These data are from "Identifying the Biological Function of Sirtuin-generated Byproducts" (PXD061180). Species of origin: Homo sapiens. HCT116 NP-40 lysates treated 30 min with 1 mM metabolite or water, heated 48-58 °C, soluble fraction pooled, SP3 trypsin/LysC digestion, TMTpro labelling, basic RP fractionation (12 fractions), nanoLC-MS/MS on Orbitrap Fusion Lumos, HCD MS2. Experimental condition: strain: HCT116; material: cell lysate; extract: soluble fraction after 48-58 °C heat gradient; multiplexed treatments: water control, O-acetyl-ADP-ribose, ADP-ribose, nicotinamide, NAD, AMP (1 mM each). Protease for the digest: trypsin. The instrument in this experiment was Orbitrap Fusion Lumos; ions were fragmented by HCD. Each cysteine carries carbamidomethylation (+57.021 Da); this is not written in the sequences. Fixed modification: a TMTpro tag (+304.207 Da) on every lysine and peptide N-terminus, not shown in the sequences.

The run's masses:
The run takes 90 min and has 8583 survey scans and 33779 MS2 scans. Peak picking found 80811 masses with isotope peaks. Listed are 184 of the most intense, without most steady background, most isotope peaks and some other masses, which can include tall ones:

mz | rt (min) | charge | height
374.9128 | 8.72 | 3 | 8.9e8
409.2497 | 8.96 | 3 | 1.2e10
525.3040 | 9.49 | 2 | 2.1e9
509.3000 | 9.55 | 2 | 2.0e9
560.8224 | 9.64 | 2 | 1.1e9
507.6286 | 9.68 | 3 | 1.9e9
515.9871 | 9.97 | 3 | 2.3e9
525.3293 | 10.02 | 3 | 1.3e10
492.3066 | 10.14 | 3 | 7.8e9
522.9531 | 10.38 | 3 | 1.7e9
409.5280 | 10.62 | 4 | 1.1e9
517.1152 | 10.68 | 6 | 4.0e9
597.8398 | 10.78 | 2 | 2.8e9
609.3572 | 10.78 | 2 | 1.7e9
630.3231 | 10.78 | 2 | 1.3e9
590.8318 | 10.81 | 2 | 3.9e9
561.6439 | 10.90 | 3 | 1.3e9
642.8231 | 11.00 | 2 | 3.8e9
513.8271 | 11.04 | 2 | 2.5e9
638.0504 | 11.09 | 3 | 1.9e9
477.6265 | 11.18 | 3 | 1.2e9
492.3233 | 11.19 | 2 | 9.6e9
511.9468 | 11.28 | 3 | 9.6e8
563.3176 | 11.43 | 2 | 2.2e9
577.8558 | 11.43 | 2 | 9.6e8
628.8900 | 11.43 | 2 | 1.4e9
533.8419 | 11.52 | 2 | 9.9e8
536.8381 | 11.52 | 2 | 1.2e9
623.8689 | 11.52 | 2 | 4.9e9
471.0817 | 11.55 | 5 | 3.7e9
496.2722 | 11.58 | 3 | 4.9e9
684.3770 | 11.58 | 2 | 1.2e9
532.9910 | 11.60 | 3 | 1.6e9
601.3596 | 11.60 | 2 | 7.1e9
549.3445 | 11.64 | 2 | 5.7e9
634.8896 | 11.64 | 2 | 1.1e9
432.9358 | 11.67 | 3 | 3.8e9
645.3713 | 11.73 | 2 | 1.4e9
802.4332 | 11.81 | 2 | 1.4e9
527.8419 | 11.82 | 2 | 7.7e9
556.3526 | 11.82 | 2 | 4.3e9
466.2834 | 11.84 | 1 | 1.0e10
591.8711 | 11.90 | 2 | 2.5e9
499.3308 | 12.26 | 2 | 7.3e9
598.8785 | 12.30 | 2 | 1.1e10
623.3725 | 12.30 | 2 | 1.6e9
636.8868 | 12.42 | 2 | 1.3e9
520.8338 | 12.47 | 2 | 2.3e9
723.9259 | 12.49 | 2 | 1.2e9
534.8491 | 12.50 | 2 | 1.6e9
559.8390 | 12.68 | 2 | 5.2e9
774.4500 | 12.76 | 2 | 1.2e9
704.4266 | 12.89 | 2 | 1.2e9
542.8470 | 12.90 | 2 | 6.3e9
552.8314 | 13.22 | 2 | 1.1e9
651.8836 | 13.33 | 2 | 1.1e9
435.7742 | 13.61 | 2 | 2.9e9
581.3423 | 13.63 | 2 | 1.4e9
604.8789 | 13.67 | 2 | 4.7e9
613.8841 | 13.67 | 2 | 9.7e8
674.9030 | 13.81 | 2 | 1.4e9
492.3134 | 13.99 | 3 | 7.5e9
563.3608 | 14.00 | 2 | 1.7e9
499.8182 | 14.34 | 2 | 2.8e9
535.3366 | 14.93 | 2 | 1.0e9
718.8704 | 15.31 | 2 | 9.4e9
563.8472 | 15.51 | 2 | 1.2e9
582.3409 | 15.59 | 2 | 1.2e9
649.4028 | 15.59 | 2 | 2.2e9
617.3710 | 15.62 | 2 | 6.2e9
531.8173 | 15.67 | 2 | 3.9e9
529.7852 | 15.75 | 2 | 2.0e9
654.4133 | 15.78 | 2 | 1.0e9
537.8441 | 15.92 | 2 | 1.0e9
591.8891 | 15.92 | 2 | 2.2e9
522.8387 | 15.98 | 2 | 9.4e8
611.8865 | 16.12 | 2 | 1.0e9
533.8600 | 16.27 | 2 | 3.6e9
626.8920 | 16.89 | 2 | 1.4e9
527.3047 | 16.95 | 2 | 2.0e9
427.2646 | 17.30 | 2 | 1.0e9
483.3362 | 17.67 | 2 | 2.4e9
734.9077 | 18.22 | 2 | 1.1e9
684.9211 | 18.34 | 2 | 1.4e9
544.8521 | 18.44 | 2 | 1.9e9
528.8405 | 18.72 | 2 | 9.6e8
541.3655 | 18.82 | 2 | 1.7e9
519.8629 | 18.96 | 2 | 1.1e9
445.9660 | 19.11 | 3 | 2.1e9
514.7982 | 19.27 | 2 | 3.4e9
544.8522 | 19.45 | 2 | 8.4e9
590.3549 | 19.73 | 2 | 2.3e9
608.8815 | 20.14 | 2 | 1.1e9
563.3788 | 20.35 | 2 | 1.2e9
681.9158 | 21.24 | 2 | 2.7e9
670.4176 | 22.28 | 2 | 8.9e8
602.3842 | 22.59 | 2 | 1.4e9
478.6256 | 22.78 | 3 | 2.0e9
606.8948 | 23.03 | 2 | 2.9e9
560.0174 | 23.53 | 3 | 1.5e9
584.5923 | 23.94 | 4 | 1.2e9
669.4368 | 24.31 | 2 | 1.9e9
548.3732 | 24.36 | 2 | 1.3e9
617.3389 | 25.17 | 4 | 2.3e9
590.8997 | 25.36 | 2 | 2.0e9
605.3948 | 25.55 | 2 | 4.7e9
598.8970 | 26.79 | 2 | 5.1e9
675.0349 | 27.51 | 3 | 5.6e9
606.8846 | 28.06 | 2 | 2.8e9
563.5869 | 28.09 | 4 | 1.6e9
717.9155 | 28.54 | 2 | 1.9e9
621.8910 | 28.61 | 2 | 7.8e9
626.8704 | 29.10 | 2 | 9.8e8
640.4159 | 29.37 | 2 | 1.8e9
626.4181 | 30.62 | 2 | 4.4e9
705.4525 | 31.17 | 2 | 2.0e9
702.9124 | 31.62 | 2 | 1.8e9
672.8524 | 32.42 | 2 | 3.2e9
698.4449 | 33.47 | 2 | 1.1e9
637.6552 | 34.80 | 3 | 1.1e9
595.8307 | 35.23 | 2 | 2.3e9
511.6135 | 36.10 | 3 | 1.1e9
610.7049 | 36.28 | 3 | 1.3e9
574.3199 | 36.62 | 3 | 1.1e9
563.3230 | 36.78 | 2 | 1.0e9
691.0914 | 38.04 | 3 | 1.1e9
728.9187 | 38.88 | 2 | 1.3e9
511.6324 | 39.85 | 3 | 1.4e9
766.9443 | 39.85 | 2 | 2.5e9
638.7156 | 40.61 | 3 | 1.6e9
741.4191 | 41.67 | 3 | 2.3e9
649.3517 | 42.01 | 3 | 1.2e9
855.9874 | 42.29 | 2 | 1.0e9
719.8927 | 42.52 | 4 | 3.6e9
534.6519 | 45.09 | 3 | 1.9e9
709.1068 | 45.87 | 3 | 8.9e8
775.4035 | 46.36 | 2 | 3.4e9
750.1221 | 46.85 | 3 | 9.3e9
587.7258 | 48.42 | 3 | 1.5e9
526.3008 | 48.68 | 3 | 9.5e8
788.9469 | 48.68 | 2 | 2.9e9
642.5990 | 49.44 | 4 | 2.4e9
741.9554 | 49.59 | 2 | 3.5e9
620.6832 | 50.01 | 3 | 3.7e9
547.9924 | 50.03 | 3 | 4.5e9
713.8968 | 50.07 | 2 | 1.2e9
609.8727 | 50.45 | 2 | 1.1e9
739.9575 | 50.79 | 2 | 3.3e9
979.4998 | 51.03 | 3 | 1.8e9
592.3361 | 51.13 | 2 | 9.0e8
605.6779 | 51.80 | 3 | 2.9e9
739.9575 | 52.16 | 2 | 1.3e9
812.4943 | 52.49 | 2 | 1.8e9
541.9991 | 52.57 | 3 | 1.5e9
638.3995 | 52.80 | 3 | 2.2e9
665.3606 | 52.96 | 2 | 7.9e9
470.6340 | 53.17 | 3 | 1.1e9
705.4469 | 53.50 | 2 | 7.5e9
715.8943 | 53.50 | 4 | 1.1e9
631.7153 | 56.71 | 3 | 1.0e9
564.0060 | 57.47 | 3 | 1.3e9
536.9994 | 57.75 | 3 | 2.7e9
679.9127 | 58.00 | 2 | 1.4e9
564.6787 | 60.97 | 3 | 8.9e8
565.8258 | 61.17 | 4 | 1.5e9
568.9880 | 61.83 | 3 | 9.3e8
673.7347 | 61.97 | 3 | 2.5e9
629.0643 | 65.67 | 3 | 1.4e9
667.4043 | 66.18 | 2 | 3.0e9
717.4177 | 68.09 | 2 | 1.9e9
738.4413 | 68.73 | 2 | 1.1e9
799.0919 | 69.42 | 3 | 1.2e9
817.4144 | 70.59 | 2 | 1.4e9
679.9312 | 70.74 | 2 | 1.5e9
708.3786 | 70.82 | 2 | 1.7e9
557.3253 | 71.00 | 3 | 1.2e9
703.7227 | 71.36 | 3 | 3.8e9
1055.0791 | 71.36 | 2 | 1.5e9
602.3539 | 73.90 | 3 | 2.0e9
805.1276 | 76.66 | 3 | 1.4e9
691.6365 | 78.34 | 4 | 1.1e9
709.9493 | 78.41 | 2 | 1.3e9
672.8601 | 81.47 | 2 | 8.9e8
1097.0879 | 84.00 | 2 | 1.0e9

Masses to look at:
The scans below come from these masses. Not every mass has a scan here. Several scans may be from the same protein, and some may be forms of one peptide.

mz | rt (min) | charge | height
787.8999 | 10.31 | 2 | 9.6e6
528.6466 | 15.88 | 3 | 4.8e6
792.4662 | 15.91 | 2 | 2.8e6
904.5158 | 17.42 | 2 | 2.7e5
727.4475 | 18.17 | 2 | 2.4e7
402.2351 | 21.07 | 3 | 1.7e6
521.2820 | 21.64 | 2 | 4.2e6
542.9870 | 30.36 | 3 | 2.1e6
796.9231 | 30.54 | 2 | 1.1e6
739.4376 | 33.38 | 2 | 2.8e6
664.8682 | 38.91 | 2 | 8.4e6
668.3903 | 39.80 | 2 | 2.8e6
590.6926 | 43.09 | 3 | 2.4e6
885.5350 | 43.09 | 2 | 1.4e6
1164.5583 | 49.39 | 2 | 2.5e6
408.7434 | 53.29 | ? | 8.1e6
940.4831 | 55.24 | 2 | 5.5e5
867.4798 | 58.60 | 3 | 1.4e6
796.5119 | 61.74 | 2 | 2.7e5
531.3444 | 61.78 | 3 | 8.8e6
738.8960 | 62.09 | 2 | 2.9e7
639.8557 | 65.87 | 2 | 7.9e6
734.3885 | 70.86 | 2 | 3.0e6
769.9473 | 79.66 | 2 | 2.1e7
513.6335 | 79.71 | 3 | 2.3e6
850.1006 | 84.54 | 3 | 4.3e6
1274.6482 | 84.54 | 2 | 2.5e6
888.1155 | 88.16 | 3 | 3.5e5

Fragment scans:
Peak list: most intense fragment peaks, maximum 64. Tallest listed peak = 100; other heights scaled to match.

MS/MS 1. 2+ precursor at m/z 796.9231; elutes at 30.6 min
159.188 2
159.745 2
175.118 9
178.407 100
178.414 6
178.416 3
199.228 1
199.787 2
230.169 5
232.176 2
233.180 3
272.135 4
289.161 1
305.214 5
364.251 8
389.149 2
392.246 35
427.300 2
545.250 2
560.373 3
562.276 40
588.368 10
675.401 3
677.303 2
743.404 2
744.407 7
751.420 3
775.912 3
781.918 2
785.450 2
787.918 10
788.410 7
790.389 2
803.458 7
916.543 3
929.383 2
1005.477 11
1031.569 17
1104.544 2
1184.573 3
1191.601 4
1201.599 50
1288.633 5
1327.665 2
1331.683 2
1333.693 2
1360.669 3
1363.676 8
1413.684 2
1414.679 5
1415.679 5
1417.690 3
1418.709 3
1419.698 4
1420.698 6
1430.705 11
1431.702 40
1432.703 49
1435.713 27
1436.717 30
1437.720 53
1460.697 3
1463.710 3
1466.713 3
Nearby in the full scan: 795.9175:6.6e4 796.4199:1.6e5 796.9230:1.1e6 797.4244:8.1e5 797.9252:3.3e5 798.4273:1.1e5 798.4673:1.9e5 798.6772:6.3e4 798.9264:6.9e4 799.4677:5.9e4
Peptide candidates:
1. SPVSQLDCLNR (confidence 99%)
Protein: Transducin-like enhancer protein 1 (TLE1, Q04724) (or a close relative)
Peaks accounted for: y10 at 1201.599; y4 at 562.276; b1 at 392.246; b7 at 1031.569; y8 at 1005.477; precursor-H2O²⁺ at 787.918; b3 at 588.368; y1 at 175.118; a1 at 364.251; precursor-NH3²⁺ at 788.410; b5 at 803.458; tag ion at 305.214; b8 at 1191.601; y2-NH3 at 272.135; y10-NH3 at 1184.573; b4 at 675.401; b6 at 916.543; a3 at 560.373; y4-NH3 at 545.250; y5 at 677.303; y6 at 790.389; y9 at 1104.544; b5-H2O at 785.450; LDC internal at 389.149; y2 at 289.161

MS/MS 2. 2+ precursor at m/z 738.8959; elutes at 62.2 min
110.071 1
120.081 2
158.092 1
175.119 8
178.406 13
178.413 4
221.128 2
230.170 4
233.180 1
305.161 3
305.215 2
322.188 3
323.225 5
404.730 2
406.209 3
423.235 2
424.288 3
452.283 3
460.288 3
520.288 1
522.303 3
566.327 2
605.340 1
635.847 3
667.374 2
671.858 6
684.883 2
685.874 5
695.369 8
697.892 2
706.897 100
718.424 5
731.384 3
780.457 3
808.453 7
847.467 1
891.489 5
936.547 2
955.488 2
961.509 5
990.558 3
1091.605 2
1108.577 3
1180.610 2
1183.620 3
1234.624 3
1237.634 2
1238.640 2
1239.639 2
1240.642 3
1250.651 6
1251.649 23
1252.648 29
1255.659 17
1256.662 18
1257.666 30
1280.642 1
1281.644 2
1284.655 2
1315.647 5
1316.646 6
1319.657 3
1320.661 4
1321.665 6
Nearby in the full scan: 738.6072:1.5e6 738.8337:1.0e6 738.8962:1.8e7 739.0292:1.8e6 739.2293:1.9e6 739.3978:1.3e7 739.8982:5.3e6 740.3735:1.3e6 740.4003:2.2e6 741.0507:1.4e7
Peptide candidates:
1. FNELM(+15.99)VTFR (confidence 90%)
Protein: NADPH-dependent 3-demethoxyubiquinone 3-hydroxylase, mitochondrial (COQ7, Q99807)
Peaks accounted for: precursor-CH4SO²⁺ at 706.897; y1 at 175.119; b3 at 695.369; b4 at 808.453; y8-CH4SO at 961.509; b5-CH4SO at 891.489; y6-CH4SO at 718.424; b1 at 452.283; a4 at 780.457; y3-NH3 at 406.209; y2 at 322.188; a1 at 424.288; y2-NH3 at 305.161; b6-CH4SO at 990.558; y4 at 522.303; y3 at 423.235; b5 at 955.488; a3 at 667.374; tag ion at 305.215; b8-H2O at 1284.655; b2 at 566.327; b7-CH4SO at 1091.605; imm F at 120.081; y1-NH3 at 158.092; y5-CH4SO at 605.340; y7-CH4SO at 847.467

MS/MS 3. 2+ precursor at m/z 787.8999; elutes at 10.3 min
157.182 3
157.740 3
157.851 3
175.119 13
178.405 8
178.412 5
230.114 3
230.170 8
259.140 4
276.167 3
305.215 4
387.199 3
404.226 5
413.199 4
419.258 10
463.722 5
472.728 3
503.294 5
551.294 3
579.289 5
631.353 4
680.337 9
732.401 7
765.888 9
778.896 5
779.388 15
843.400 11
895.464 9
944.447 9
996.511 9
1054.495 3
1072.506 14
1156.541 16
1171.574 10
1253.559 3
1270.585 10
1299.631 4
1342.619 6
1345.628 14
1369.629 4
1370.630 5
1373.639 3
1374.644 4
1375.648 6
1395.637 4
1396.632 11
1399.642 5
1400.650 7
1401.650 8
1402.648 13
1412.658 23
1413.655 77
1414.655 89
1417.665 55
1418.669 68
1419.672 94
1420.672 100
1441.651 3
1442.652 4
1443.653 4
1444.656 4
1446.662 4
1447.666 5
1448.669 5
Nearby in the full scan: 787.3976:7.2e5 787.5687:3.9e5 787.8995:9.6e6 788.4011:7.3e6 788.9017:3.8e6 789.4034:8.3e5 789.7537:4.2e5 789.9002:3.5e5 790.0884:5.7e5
Peptide candidates:
1. NCTYTQVQTR (confidence 99%)
Protein: Transcription elongation factor A protein 1 (TCEA1, P23193) (or a close relative)
Peaks accounted for: y9 at 1156.541; precursor-NH3²⁺ at 779.388; b6 at 1072.506; y1 at 175.119; b4 at 843.400; b1 at 419.258; b7 at 1171.574; y8 at 996.511; b3 at 680.337; y7 at 895.464; b5 at 944.447; y6 at 732.401; precursor-H2O²⁺ at 778.896; b2 at 579.289; y3 at 404.226; y4 at 503.294; y5 at 631.353; y2-NH3 at 259.140; b8 at 1299.631; tag ion at 305.215; y2 at 276.167; y3-NH3 at 387.199; b6-H2O at 1054.495; a2 at 551.294

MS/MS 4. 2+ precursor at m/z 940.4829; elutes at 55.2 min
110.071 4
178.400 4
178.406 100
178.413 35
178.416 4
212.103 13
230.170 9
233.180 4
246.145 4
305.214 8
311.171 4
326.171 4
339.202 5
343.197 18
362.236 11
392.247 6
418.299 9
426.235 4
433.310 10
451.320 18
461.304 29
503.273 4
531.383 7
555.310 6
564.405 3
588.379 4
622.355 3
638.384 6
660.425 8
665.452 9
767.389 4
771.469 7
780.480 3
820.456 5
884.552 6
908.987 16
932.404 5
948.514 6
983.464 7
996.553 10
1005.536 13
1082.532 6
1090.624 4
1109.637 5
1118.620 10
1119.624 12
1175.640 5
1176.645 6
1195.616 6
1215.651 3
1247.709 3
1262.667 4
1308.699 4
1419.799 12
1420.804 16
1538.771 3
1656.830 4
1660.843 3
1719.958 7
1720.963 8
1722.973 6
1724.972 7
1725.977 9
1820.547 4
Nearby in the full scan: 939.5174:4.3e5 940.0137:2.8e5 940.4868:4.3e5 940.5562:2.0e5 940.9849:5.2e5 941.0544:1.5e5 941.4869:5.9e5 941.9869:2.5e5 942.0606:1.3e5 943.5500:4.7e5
Peptide candidates:
1. IIECQGIGM(+15.99)TNPNL (confidence 99%)
Protein: RNA 3'-terminal phosphate cyclase (RTCA, O00442)
Peaks accounted for: y3 at 343.197; b6 at 1005.536; b7 M+1 at 1119.624; b7 at 1118.620; b1 at 418.299; b3 at 660.425; tag ion at 305.214; b2 at 531.383; b8 M+1 at 1176.645; b5 at 948.514; b8 at 1175.640; b4 at 820.456; y2 at 246.145; a7 at 1090.624; y3-NH3 at 326.171

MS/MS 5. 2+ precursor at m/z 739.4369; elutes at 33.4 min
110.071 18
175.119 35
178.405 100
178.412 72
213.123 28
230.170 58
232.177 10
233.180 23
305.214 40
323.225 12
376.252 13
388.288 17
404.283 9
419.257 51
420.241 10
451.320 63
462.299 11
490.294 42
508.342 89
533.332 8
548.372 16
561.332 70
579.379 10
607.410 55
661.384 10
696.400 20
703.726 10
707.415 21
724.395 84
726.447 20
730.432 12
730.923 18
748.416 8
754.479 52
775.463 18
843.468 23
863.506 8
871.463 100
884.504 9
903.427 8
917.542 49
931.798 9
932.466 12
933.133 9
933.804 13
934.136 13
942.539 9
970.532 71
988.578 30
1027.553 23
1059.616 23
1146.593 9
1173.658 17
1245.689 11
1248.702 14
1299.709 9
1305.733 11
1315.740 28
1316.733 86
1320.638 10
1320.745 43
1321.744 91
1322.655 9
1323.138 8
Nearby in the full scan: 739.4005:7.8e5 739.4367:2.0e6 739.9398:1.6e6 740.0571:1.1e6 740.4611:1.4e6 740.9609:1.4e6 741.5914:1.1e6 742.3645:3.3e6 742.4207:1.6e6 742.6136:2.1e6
Peptide candidates:
1. NAAYFVGK (confidence 99%)
Protein: Serpin B5 (SERPINB5, P36952)
Peaks accounted for: b5 at 871.463; y2 at 508.342; b4 at 724.395; b6 at 970.532; b3 at 561.332; y1 at 451.320; y3 at 607.410; y4 at 754.479; b1 at 419.257; y5 at 917.542; b2 at 490.294; tag ion at 305.214; y6 at 988.578; b7 at 1027.553; a5 at 843.468; y7 at 1059.616; a4 at 696.400; precursor-NH3²⁺ at 730.923; precursor-H2O²⁺ at 730.432; a2 at 462.299; a6 at 942.539; a3 at 533.332

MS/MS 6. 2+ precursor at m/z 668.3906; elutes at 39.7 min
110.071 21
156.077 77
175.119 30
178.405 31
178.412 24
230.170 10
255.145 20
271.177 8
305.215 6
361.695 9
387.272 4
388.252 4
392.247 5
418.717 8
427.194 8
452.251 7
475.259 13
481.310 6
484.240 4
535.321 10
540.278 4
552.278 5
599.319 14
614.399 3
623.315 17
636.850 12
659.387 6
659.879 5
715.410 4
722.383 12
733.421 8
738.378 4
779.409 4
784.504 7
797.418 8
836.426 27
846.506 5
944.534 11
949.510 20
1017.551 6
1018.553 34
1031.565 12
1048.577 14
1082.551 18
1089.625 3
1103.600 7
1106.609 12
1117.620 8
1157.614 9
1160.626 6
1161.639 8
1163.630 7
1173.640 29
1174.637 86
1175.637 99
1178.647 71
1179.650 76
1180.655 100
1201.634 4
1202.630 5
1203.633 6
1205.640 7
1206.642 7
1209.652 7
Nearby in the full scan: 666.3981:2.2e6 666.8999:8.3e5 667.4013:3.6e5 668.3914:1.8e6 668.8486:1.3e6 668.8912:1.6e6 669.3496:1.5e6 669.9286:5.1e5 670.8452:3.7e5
Peptide candidates:
1. SCAVNLVLR (confidence 99%)
Protein: STE20/SPS1-related proline-alanine-rich protein kinase (STK39, Q9UEW8)
Peaks accounted for: y1 at 175.119; b5 at 836.426; b6 at 949.510; b3 at 623.315; b7 at 1048.577; b4 at 722.383; y8 at 944.534; y2-NH3 at 271.177; y7 at 784.504; precursor-H2O²⁺ at 659.387; tag ion at 305.215; precursor-NH3²⁺ at 659.879; b2 at 552.278; b1 at 392.247; y3 at 387.272; y5 at 614.399

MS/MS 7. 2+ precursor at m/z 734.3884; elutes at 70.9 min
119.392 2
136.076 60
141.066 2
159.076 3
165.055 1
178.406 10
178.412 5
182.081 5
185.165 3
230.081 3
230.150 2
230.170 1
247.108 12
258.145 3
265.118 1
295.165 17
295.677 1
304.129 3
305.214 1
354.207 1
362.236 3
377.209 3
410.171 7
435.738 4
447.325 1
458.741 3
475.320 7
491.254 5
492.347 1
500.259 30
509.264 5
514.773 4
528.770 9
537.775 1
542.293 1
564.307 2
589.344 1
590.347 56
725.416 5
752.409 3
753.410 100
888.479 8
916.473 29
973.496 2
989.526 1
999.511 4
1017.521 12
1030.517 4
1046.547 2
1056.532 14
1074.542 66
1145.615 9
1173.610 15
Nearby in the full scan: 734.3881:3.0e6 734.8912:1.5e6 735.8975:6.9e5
Peptide candidates:
1. GLDYYTGVIY (confidence 99%)
Protein: Histidine--tRNA ligase, cytoplasmic (HARS1, P12081) (or a close relative)
Peaks accounted for: b4 at 753.410; b7 at 1074.542; imm Y at 136.076; b3 at 590.347; b5 at 916.473; y2 at 295.165; b8 at 1173.610; b7-H2O at 1056.532; b6 at 1017.521; YT-H2O internal at 247.108; a8 at 1145.615; a5 at 888.479; b2 at 475.320; y1 at 182.081; a4 at 725.416; b6-H2O at 999.511; TGV internal at 258.145; b1 at 362.236; TG internal at 159.076; a7 at 1046.547; TG-H2O internal at 141.066; a6 at 989.526; a2 at 447.325; YT internal at 265.118; tag ion at 305.214

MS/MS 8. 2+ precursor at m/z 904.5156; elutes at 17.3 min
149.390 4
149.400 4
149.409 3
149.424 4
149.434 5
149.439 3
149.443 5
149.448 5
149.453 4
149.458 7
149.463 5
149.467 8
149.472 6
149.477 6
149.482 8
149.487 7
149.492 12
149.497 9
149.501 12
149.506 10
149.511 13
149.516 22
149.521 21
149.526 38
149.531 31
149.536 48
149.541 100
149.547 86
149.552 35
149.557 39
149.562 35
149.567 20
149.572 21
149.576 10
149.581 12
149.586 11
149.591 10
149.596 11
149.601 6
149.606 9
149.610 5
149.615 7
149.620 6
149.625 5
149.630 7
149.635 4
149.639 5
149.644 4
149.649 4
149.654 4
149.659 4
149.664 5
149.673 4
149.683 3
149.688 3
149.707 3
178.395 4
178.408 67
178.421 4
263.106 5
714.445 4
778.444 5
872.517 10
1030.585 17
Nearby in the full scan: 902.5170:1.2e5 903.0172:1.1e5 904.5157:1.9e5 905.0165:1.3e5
Peptide candidates: no confident match

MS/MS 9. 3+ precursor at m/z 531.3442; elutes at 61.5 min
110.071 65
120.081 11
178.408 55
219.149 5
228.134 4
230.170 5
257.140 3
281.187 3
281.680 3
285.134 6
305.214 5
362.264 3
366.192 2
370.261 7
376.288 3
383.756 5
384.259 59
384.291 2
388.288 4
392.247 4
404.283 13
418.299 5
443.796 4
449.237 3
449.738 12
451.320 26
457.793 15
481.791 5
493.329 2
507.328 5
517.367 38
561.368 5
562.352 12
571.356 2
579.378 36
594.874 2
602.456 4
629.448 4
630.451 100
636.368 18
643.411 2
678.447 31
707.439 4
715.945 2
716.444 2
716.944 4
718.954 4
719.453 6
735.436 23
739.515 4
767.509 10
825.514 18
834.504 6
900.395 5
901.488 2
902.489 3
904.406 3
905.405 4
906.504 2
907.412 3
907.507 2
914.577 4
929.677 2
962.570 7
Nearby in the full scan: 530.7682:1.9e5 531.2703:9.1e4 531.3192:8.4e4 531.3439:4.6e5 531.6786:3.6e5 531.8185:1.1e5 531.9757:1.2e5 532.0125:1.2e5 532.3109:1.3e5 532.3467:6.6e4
Peptide candidates:
1. VLLHFVQK (confidence 99%)
Protein: Prostamide/prostaglandin F synthase (PRXL2B, Q8TBF2)
Peaks accounted for: b3 at 630.451; imm H at 110.071; b4²⁺ at 384.259; b2 at 517.367; y2 at 579.378; y3 at 678.447; y1 at 451.320; y4 at 825.514; b5²⁺ at 457.793; b1 at 404.283; y2-NH3 at 562.352; imm F at 120.081; b4 at 767.509; y5 at 962.570; HF internal at 285.134; y5²⁺ at 481.791; y2-H2O at 561.368; tag ion at 305.214; b6²⁺ at 507.328; VQ internal at 228.134; a3 at 602.456; b5 at 914.577; a4 at 739.515; a1 at 376.288; HF-CO internal at 257.140; y2-NH3²⁺ at 281.680; b7²⁺ at 571.356; y7²⁺ at 594.874

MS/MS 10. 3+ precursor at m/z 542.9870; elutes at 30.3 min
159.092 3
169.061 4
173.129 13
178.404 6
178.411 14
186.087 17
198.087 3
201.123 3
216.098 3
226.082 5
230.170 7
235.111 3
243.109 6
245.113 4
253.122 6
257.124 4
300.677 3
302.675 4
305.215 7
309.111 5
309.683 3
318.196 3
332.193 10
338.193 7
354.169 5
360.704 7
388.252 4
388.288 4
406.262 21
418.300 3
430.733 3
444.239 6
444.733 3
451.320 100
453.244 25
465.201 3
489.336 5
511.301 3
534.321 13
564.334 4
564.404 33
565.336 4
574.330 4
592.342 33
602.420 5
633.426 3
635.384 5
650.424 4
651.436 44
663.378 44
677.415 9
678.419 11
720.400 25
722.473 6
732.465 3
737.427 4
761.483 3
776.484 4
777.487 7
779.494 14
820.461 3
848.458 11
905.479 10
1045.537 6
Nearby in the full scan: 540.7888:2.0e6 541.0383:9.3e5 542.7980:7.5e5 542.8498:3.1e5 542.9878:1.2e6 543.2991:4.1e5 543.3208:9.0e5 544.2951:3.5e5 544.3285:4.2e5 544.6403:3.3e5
Peptide candidates:
1. TWAGQGASLK (confidence 99%)
Protein: Probable ATP-dependent RNA helicase DHX37 (DHX37, Q8IY37)
Peaks accounted for: y1 at 451.320; b3 at 663.378; y3 at 651.436; y2 at 564.404; b2 at 592.342; b4 at 720.400; b1 at 406.262; GQ internal at 186.087; y5 at 779.494; SL-CO internal at 173.129; b5 at 848.458; b6 at 905.479; tag ion at 305.215; y4 at 722.473; GQG internal at 243.109; b8-H2O at 1045.537; a3 at 635.384; AGQ internal at 257.124; b2-H2O at 574.330; GAS internal at 216.098; a5 at 820.461; y3-H2O at 633.426; imm W at 159.092; y5-H2O at 761.483; SL internal at 201.123; GAS-H2O internal at 198.087

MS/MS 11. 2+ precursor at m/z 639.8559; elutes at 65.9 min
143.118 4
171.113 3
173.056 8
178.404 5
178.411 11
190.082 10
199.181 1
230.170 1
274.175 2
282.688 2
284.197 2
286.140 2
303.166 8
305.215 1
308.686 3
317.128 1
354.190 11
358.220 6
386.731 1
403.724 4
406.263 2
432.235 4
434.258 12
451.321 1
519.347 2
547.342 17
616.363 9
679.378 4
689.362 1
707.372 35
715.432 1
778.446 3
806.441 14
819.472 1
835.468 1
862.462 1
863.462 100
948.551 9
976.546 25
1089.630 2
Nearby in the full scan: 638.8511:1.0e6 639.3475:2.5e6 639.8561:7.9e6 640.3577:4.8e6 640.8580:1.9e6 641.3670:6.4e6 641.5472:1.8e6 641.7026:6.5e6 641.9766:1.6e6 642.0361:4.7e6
Peptide candidates:
1. EICVGILGN (confidence 99%)
Protein: Protein SAAL1 (SAAL1, Q96ER3)
Peaks accounted for: b5 at 863.462; b3 at 707.372; b6 at 976.546; b2 at 547.342; b4 at 806.441; b1 at 434.258; y2 at 190.082; a6 at 948.551; y2-NH3 at 173.056; y3 at 303.166; GI-CO internal at 143.118; a3 at 679.378; a4 at 778.446; GI internal at 171.113; b7 at 1089.630; a1 at 406.263; a2 at 519.347; GIL internal at 284.197; y3-NH3 at 286.140; CVG internal at 317.128; b3-H2O at 689.362; tag ion at 305.215; a5 at 835.468

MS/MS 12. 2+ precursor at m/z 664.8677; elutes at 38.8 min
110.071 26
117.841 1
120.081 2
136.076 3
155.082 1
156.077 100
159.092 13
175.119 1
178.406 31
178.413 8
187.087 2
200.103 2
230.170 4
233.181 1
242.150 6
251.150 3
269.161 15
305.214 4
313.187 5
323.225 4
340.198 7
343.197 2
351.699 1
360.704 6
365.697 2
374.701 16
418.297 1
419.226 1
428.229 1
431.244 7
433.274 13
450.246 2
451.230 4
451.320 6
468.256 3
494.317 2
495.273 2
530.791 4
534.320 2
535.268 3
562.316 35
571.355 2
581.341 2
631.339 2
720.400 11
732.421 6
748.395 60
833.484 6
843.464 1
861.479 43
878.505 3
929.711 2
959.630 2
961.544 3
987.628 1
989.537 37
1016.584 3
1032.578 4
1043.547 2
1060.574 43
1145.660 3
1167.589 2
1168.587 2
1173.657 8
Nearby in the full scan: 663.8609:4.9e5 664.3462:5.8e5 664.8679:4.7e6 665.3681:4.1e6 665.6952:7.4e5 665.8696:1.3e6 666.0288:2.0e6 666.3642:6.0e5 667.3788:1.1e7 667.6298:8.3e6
Peptide candidates:
1. QEWIQAIH (confidence 99%)
Protein: Switch-associated protein 70 (SWAP70, Q9UH65)
Peaks accounted for: y1 at 156.077; b3 at 748.395; b6 at 1060.574; b4 at 861.479; b5 at 989.537; b2 at 562.316; imm H at 110.071; y2 at 269.161; imm W at 159.092; b1 at 433.274; a3 at 720.400; b7 at 1173.657; y3 at 340.198; IQ internal at 242.150; a4 at 833.484; IQA internal at 313.187; y4-NH3 at 451.230; a6 at 1032.578; tag ion at 305.214; a5 at 961.544; y4 at 468.256; y2-H2O at 251.150; a7 at 1145.660; a2 at 534.320; y4-H2O at 450.246; b6-NH3 at 1043.547; QA internal at 200.103; y5 at 581.341; b4-H2O at 843.464; WIQ internal at 428.229

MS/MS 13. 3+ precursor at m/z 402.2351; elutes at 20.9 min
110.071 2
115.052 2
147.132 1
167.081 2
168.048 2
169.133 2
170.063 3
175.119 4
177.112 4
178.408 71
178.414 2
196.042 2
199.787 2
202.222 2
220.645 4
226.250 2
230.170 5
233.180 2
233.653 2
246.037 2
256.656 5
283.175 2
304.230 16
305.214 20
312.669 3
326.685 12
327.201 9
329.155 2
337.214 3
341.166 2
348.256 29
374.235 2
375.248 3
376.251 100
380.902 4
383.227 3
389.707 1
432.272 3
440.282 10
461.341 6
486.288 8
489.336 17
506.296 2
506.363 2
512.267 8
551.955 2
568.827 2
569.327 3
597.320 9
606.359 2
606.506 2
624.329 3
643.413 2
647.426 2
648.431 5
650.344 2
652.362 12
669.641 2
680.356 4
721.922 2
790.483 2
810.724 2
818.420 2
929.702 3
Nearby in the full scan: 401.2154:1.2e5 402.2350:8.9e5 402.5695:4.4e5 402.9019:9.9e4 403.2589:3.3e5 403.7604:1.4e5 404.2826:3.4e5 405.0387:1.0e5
Peptide candidates: none found

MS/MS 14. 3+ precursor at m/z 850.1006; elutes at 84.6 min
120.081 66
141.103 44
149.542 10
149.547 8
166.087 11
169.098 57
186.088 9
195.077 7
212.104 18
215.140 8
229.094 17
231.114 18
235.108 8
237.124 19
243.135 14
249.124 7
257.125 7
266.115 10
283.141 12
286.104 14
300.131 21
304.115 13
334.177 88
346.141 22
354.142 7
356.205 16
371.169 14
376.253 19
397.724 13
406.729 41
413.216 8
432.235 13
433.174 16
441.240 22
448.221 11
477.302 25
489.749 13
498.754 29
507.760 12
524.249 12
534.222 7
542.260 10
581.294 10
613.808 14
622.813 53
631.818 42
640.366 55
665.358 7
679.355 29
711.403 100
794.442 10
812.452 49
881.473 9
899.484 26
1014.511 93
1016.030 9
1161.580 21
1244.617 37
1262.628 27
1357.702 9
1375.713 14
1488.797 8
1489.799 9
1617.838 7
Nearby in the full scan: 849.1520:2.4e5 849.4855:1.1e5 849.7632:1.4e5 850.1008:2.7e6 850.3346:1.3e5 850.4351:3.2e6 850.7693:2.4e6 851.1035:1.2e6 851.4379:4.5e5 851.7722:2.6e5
Peptide candidates:
1. ATYATSDFTLLELNNAANPAF (confidence 99%)
Protein: Protease 1 (P15636, Achromobacter lyticus), a common contaminant
Peaks accounted for: b4 at 711.403; b7 at 1014.511; y3 at 334.177; imm F at 120.081; PA internal at 169.098; b3 at 640.366; b5 at 812.452; PA-CO internal at 141.103; b9-H2O at 1244.617; b9 at 1262.628; b6 at 899.484; b2 at 477.302; NNA internal at 300.131; b8 at 1161.580; b1 at 376.253; y2 at 237.124; FT-H2O internal at 231.114; NP internal at 212.104; NN internal at 229.094; NNAA internal at 371.169; LE internal at 243.135; TSD-H2O internal at 286.104; b10 at 1375.713; TSD internal at 304.115; ANP internal at 283.141; y4 at 448.221; y1 at 166.087; b5-H2O at 794.442; NA internal at 186.088; b10-H2O at 1357.702; b11 M+1 at 1489.799; b6-H2O at 881.473; YA internal at 235.108; TL internal at 215.140; b11 at 1488.797; LNNA internal at 413.216; FT internal at 249.124; b12 at 1617.838; NAA internal at 257.125

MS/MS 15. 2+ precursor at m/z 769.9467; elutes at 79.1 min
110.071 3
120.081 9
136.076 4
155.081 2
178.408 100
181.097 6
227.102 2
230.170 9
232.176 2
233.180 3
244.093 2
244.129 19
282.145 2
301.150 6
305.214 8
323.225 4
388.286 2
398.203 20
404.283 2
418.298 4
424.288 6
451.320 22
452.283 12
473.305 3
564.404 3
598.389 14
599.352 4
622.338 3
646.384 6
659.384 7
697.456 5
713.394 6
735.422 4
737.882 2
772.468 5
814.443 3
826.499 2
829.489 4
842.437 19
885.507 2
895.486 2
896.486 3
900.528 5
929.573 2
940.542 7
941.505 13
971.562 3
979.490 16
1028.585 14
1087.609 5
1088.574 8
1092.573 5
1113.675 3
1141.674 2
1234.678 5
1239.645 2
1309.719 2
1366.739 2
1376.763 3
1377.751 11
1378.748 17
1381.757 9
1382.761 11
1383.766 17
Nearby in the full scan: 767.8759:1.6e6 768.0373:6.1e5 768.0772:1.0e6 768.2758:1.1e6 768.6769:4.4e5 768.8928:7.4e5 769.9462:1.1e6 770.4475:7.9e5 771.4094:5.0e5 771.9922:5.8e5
Peptide candidates:
1. FFNEVFK (confidence 99%)
Protein: Carnitine O-palmitoyltransferase 2, mitochondrial (CPT2, P23786)
Peaks accounted for: y1 at 451.320; b4 at 842.437; y2 at 598.389; b5 at 941.505; b1 at 452.283; imm F at 120.081; tag ion at 305.214; b6 at 1088.574; y5 at 940.542; a1 at 424.288; b3 at 713.394; y3 at 697.456; y6 at 1087.609; b2 at 599.352; a4 at 814.443; y4 at 826.499

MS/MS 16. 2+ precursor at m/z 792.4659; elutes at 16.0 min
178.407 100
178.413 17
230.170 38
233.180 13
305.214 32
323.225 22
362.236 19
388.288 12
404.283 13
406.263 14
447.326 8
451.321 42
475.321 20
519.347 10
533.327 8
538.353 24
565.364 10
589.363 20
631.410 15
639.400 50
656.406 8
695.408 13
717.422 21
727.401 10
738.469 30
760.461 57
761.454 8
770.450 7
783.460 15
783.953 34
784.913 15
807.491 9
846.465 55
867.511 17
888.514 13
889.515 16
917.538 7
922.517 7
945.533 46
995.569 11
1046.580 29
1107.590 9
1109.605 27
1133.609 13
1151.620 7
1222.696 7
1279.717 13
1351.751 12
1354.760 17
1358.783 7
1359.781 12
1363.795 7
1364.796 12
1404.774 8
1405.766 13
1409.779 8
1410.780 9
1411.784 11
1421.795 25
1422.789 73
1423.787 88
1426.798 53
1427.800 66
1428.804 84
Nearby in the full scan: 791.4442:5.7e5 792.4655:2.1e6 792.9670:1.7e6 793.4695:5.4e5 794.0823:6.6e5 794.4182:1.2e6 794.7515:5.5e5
Peptide candidates:
1. GLNQEVTSK (confidence 99%)
Protein: Coiled-coil domain-containing protein 32 (CCDC32, Q9BV29)
Peaks accounted for: b5 at 846.465; y3 at 639.400; b6 at 945.533; y1 at 451.321; precursor-NH3²⁺ at 783.953; tag ion at 305.214; y4 at 738.469; b7 at 1046.580; y7 at 1109.605; y2 at 538.353; b4 at 717.422; b3 at 589.363; b2 at 475.321; b1 at 362.236; y5 at 867.511; precursor-H2O²⁺ at 783.460; b8 at 1133.609; y6 at 995.569; a2 at 447.326; a6 at 917.538; y8 at 1222.696

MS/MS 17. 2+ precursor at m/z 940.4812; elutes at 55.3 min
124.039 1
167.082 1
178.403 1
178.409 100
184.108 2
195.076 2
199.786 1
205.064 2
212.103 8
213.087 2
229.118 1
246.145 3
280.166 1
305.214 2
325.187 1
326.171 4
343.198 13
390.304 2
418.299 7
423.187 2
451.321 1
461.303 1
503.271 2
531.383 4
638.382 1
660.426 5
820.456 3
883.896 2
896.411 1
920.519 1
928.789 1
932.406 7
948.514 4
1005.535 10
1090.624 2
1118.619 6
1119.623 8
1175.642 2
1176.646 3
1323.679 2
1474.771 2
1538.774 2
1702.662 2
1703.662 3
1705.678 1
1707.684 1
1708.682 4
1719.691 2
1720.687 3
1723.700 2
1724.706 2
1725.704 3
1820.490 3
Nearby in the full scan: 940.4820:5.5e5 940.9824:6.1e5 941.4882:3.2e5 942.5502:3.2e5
Same precursor as scan 4 and at about the same time. Shared peaks include scan 4's b3, b4, b5, b6, b7, b8, y2 and y3.
Peptide candidates:
1. IIECQGIGM(+15.99)TNPNL (confidence 99%)
Protein: RNA 3'-terminal phosphate cyclase (RTCA, O00442)
Peaks accounted for: y3 at 343.198; b6 at 1005.535; b7 M+1 at 1119.623; b1 at 418.299; b7 at 1118.619; b3 at 660.426; b5 at 948.514; b2 at 531.383; y3-NH3 at 326.171; b8 M+1 at 1176.646; y2 at 246.145; b4 at 820.456; b8 at 1175.642; a7 at 1090.624; tag ion at 305.214; a1 at 390.304; y3-H2O at 325.187; y2-NH3 at 229.118; a5 at 920.519

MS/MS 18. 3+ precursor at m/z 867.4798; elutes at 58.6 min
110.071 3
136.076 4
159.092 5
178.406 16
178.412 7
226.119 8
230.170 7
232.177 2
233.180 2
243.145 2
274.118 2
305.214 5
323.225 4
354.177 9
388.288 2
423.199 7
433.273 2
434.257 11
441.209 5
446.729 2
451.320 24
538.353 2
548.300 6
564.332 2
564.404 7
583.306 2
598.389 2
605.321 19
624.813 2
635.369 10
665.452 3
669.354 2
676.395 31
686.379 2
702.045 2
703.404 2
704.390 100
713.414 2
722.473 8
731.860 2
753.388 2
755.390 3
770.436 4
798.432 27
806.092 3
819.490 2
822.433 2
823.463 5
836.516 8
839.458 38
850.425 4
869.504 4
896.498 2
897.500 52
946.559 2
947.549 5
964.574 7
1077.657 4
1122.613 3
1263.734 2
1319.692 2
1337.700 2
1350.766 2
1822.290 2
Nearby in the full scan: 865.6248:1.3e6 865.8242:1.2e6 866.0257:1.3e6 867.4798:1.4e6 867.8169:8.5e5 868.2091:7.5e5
Peptide candidates:
1. GTTAYVPQQSWIQNGTIK (confidence 99%)
Protein: ATP-binding cassette sub-family C member 2 (ABCC2, Q92887)
Peaks accounted for: b6 at 897.500; b5 at 798.432; y1 at 451.320; b4 at 635.369; PQQ internal at 354.177; y4 at 722.473; y5 at 836.516; y6 at 964.574; y2 at 564.404; tag ion at 305.214; imm W at 159.092; PQQS internal at 441.209; y6-NH3 at 947.549; y7 at 1077.657; a5 at 770.436; imm Y at 136.076; a6 at 869.504; y3 at 665.452; b8 at 1122.613; b10 at 1337.700; y5-NH3 at 819.490; y8 at 1263.734; b3 at 564.332; y6-H2O at 946.559; b10-H2O at 1319.692; y9 at 1350.766

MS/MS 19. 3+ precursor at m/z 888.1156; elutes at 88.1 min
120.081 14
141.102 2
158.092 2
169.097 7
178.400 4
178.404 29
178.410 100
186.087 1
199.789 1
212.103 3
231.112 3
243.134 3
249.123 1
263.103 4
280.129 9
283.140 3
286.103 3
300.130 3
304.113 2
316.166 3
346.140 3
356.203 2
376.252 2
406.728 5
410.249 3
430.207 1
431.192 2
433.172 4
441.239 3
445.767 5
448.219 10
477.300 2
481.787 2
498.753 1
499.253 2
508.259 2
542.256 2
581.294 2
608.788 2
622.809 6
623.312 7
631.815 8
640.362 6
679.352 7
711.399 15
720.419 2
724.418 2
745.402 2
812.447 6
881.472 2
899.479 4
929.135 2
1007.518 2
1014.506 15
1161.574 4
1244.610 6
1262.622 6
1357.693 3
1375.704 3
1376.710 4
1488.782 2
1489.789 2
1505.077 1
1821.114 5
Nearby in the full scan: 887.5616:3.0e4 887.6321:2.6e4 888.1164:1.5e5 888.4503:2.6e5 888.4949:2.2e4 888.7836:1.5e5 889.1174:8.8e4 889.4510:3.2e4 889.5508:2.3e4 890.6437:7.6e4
Compared with scan 14, this peptide measures about 114.05 Da heavier. The peaks in common include that scan's b4, b5, b6, b7, b8, b9, b10 and b11. Moved by the same mass: scan 14's y1 to 280.129 (y2 here), y3 to 448.219 (y4 here).
Peptide candidates:
1. ATYATSDFTLLELNNAANPAFN (confidence 99%)
Protein: Protease 1 (P15636, Achromobacter lyticus), a common contaminant
Peaks accounted for: b7 at 1014.506; b4 at 711.399; imm F at 120.081; y4 at 448.219; y2 at 280.129; b5 at 812.447; b9 at 1262.622; b3 at 640.362; b9-H2O at 1244.610; b8 at 1161.574; b10 M+1 at 1376.710; b6 at 899.479; y2-NH3 at 263.103; PAF internal at 316.166; ANP internal at 283.140; TSD-H2O internal at 286.103; b10 at 1375.704; b10-H2O at 1357.693; NNA internal at 300.130; y4-NH3 at 431.192; b6-H2O at 881.472; b2 at 477.300; b1 at 376.252; b11 M+1 at 1489.789; TSD internal at 304.113; b11 at 1488.782; y4-H2O at 430.207

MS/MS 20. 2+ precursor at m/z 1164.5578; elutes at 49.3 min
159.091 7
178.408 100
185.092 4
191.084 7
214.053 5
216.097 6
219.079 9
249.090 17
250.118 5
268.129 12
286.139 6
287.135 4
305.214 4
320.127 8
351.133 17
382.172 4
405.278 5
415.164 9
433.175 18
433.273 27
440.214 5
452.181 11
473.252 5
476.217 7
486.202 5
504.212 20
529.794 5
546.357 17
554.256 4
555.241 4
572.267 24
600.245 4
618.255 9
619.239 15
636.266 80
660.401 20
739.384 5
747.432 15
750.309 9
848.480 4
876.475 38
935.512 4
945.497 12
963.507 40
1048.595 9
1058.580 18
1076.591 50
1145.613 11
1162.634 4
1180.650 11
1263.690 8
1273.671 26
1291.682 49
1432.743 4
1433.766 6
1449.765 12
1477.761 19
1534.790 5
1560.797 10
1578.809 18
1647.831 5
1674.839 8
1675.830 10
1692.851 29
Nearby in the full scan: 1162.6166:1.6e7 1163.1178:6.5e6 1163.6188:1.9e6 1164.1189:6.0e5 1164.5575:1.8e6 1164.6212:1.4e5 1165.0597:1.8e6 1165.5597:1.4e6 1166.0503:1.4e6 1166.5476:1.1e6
Peptide candidates:
1. QLNSESLSQWTNPSTM(+15.99)AN (confidence 99%)
Protein: Serpin B5 (SERPINB5, P36952)
Peaks accounted for: y6 at 636.266; b7 at 1076.591; b9 at 1291.682; b6 at 963.507; b5 at 876.475; b12 at 1692.851; b1 at 433.273; b9-H2O at 1273.671; y6-CH4SO at 572.267; b3 at 660.401; PSTM(+15.99)A internal at 504.212; b10 at 1477.761; b11 at 1578.809; PSTM(+15.99) internal at 433.175; b7-H2O at 1058.580; b2 at 546.357; y3 at 351.133; TM(+15.99) internal at 249.090; b4 at 747.432; y6-NH3 at 619.239; b6-H2O at 945.497; a10 at 1449.765; PST-H2O internal at 268.129; y4 at 452.181; b8-H2O at 1145.613; b12-NH3 at 1675.830; b11-H2O at 1560.797; M(+15.99)A internal at 219.079; a7 at 1048.595; y6-H2O at 618.255; y7 at 750.309; a9 at 1263.690; TM(+15.99)A internal at 320.127; b12-H2O at 1674.839; imm W at 159.091; M(+15.99)A-CO internal at 191.084; PST internal at 286.139; SQ internal at 216.097; a1 at 405.278; a5 at 848.480; PS internal at 185.092; y3-CH4SO at 287.135; tag ion at 305.214; a6 at 935.512

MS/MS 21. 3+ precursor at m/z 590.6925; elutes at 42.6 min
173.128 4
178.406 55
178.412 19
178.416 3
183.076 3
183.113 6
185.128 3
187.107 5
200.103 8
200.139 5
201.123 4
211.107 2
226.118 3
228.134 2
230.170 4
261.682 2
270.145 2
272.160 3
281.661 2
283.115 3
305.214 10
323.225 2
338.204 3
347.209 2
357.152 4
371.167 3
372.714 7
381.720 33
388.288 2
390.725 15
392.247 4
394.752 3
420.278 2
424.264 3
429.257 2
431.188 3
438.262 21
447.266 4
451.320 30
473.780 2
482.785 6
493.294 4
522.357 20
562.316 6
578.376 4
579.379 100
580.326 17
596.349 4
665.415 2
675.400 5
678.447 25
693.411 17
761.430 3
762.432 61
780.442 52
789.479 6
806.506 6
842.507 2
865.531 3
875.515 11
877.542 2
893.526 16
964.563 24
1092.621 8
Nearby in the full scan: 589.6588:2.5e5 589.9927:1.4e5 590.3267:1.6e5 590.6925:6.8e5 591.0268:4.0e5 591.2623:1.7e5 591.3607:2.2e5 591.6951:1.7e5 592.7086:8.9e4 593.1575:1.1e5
Peptide candidates:
1. STSLSLAQVGAK (confidence 99%)
Protein: Serpin B5 (SERPINB5, P36952)
Peaks accounted for: y3 at 579.379; b5-H2O at 762.432; b5 at 780.442; y1 at 451.320; y4 at 678.447; b7 at 964.563; y2 at 522.357; b3 at 580.326; b4 at 693.411; b6 at 893.526; b6-H2O at 875.515; tag ion at 305.214; b8 at 1092.621; AQ internal at 200.103; b3-H2O at 562.316; y5-NH3 at 789.479; SL-H2O internal at 183.113; y5 at 806.506; QV-CO internal at 200.139; b4-H2O at 675.400; b2 at 493.294; SL internal at 201.123; SL-CO internal at 173.128; b1 at 392.247; SLA internal at 272.160; a6 at 865.531; LA internal at 185.128; y6 at 877.542; QV internal at 228.134; a4 at 665.415; y2²⁺ at 261.682

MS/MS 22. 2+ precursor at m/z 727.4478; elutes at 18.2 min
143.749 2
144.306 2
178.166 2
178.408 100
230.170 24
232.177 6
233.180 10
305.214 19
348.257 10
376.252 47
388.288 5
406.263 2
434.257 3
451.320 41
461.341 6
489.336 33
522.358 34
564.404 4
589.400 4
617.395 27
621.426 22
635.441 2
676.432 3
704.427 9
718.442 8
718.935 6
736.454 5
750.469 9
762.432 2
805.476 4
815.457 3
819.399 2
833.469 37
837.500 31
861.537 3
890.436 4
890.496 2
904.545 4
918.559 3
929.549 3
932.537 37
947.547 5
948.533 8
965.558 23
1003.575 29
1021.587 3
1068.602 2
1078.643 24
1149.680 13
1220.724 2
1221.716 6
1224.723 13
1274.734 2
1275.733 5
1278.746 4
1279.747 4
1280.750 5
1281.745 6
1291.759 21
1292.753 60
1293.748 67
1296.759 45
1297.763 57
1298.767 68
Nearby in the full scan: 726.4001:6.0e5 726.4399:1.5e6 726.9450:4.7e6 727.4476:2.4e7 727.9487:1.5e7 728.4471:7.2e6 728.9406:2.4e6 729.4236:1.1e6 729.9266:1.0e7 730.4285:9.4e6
Peptide candidates:
1. AIQSEVAK (confidence 99%)
Protein: Ubiquitin carboxyl-terminal hydrolase isozyme L5 (UCHL5, Q9Y5K5)
Peaks accounted for: b1 at 376.252; y1 at 451.320; b5 at 833.469; b6 at 932.537; y2 at 522.358; b2 at 489.336; y5 at 837.500; b7 at 1003.575; b3 at 617.395; y7 at 1078.643; y6 at 965.558; y3 at 621.426; tag ion at 305.214; a1 at 348.257; b4 at 704.427; y4 at 750.469; y6-NH3 at 948.533; precursor-H2O²⁺ at 718.442; precursor-NH3²⁺ at 718.935; a2 at 461.341; y6-H2O at 947.547; a3 at 589.400; a6 at 904.545; a5 at 805.476; a4 at 676.432; b5-H2O at 815.457

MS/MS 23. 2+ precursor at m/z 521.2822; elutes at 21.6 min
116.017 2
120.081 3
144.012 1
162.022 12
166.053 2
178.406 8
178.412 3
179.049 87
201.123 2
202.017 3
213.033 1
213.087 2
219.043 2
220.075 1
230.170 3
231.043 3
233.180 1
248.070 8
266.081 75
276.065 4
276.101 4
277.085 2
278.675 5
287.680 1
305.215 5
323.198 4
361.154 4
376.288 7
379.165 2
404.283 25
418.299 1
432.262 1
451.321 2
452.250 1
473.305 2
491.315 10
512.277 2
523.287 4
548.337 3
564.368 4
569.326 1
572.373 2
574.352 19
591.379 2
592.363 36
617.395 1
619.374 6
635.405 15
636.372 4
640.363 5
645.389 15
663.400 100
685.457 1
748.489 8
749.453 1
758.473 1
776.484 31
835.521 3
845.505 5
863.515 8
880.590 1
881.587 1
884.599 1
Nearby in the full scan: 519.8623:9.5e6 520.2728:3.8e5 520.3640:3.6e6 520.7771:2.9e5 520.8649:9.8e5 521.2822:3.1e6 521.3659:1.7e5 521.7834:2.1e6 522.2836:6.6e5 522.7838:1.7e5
Peptide candidates:
1. VSTALSC (confidence 99%)
Protein: RNA 3'-terminal phosphate cyclase (RTCA, O00442)
Peaks accounted for: b4 at 663.400; y1 at 179.049; y2 at 266.081; b3 at 592.363; b5 at 776.484; b1 at 404.283; b3-H2O at 574.352; b4-H2O at 645.389; a4 at 635.405; b2 at 491.315; a5 at 748.489; y2-H2O at 248.070; b6 at 863.515; a1 at 376.288; tag ion at 305.215; b6-H2O at 845.505; y3-H2O at 361.154; a3 at 564.368; a6 at 835.521; b2-H2O at 473.305; LS internal at 201.123; y3 at 379.165; precursor-H2O²⁺ at 512.277; b5-H2O at 758.473

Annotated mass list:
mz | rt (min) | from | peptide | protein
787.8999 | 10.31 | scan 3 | NCTYTQVQTR | TCEA1 (or a close relative)
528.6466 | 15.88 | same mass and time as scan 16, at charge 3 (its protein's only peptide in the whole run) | GLNQEVTSK | CCDC32 (rests on one peptide)
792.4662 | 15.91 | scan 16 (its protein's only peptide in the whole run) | GLNQEVTSK | CCDC32 (rests on one peptide)
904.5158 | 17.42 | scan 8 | unknown | -
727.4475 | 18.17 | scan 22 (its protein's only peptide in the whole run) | AIQSEVAK | UCHL5 (rests on one peptide)
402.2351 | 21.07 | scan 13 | unknown | -
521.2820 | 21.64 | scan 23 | VSTALSC | RTCA
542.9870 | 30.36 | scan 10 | TWAGQGASLK | DHX37
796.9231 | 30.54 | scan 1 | SPVSQLDCLNR | TLE1 (or a close relative)
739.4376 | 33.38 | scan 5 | NAAYFVGK | SERPINB5
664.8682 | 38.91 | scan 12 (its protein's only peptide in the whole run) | QEWIQAIH | SWAP70 (rests on one peptide)
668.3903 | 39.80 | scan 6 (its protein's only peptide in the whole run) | SCAVNLVLR | STK39 (rests on one peptide)
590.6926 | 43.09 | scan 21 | STSLSLAQVGAK | SERPINB5
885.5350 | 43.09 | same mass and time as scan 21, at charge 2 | STSLSLAQVGAK | SERPINB5
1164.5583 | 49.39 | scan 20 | QLNSESLSQWTNPSTM(+15.99)AN | SERPINB5
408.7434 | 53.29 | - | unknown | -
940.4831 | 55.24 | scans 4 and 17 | IIECQGIGM(+15.99)TNPNL | RTCA
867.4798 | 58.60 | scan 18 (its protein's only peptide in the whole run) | GTTAYVPQQSWIQNGTIK | ABCC2 (rests on one peptide)
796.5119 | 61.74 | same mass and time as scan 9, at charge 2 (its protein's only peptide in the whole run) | VLLHFVQK | PRXL2B (rests on one peptide)
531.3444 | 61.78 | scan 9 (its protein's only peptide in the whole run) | VLLHFVQK | PRXL2B (rests on one peptide)
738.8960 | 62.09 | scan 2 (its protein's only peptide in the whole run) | FNELM(+15.99)VTFR | COQ7 (rests on one peptide)
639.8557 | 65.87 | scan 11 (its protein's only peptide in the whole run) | EICVGILGN | SAAL1 (rests on one peptide)
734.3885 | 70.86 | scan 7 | GLDYYTGVIY | HARS1 (or a close relative)
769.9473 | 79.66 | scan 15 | FFNEVFK | CPT2
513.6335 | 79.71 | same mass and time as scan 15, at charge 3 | FFNEVFK | CPT2
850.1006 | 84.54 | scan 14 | ATYATSDFTLLELNNAANPAF | Protease 1 (P15636) of Achromobacter lyticus, a contaminant
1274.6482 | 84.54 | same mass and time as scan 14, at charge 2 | ATYATSDFTLLELNNAANPAF | Protease 1 (P15636) of Achromobacter lyticus, a contaminant
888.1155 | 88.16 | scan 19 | ATYATSDFTLLELNNAANPAFN | Protease 1 (P15636) of Achromobacter lyticus, a contaminant

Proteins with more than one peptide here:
- Scans 4, 17 and 23: 2 peptides of RNA 3'-terminal phosphate cyclase (RTCA, O00442). These scans cover residues 22-28 and 353-366 of its 366 residues.
- Scans 5, 20 and 21: 3 peptides of Serpin B5 (SERPINB5, P36952). These scans cover residues 36-47, 163-170 and 249-266 of its 375 residues.
- Scans 14 and 19: 2 peptides of Protease 1 (P15636, Achromobacter lyticus), a common contaminant. These scans cover residues 312-333 of its 653 residues.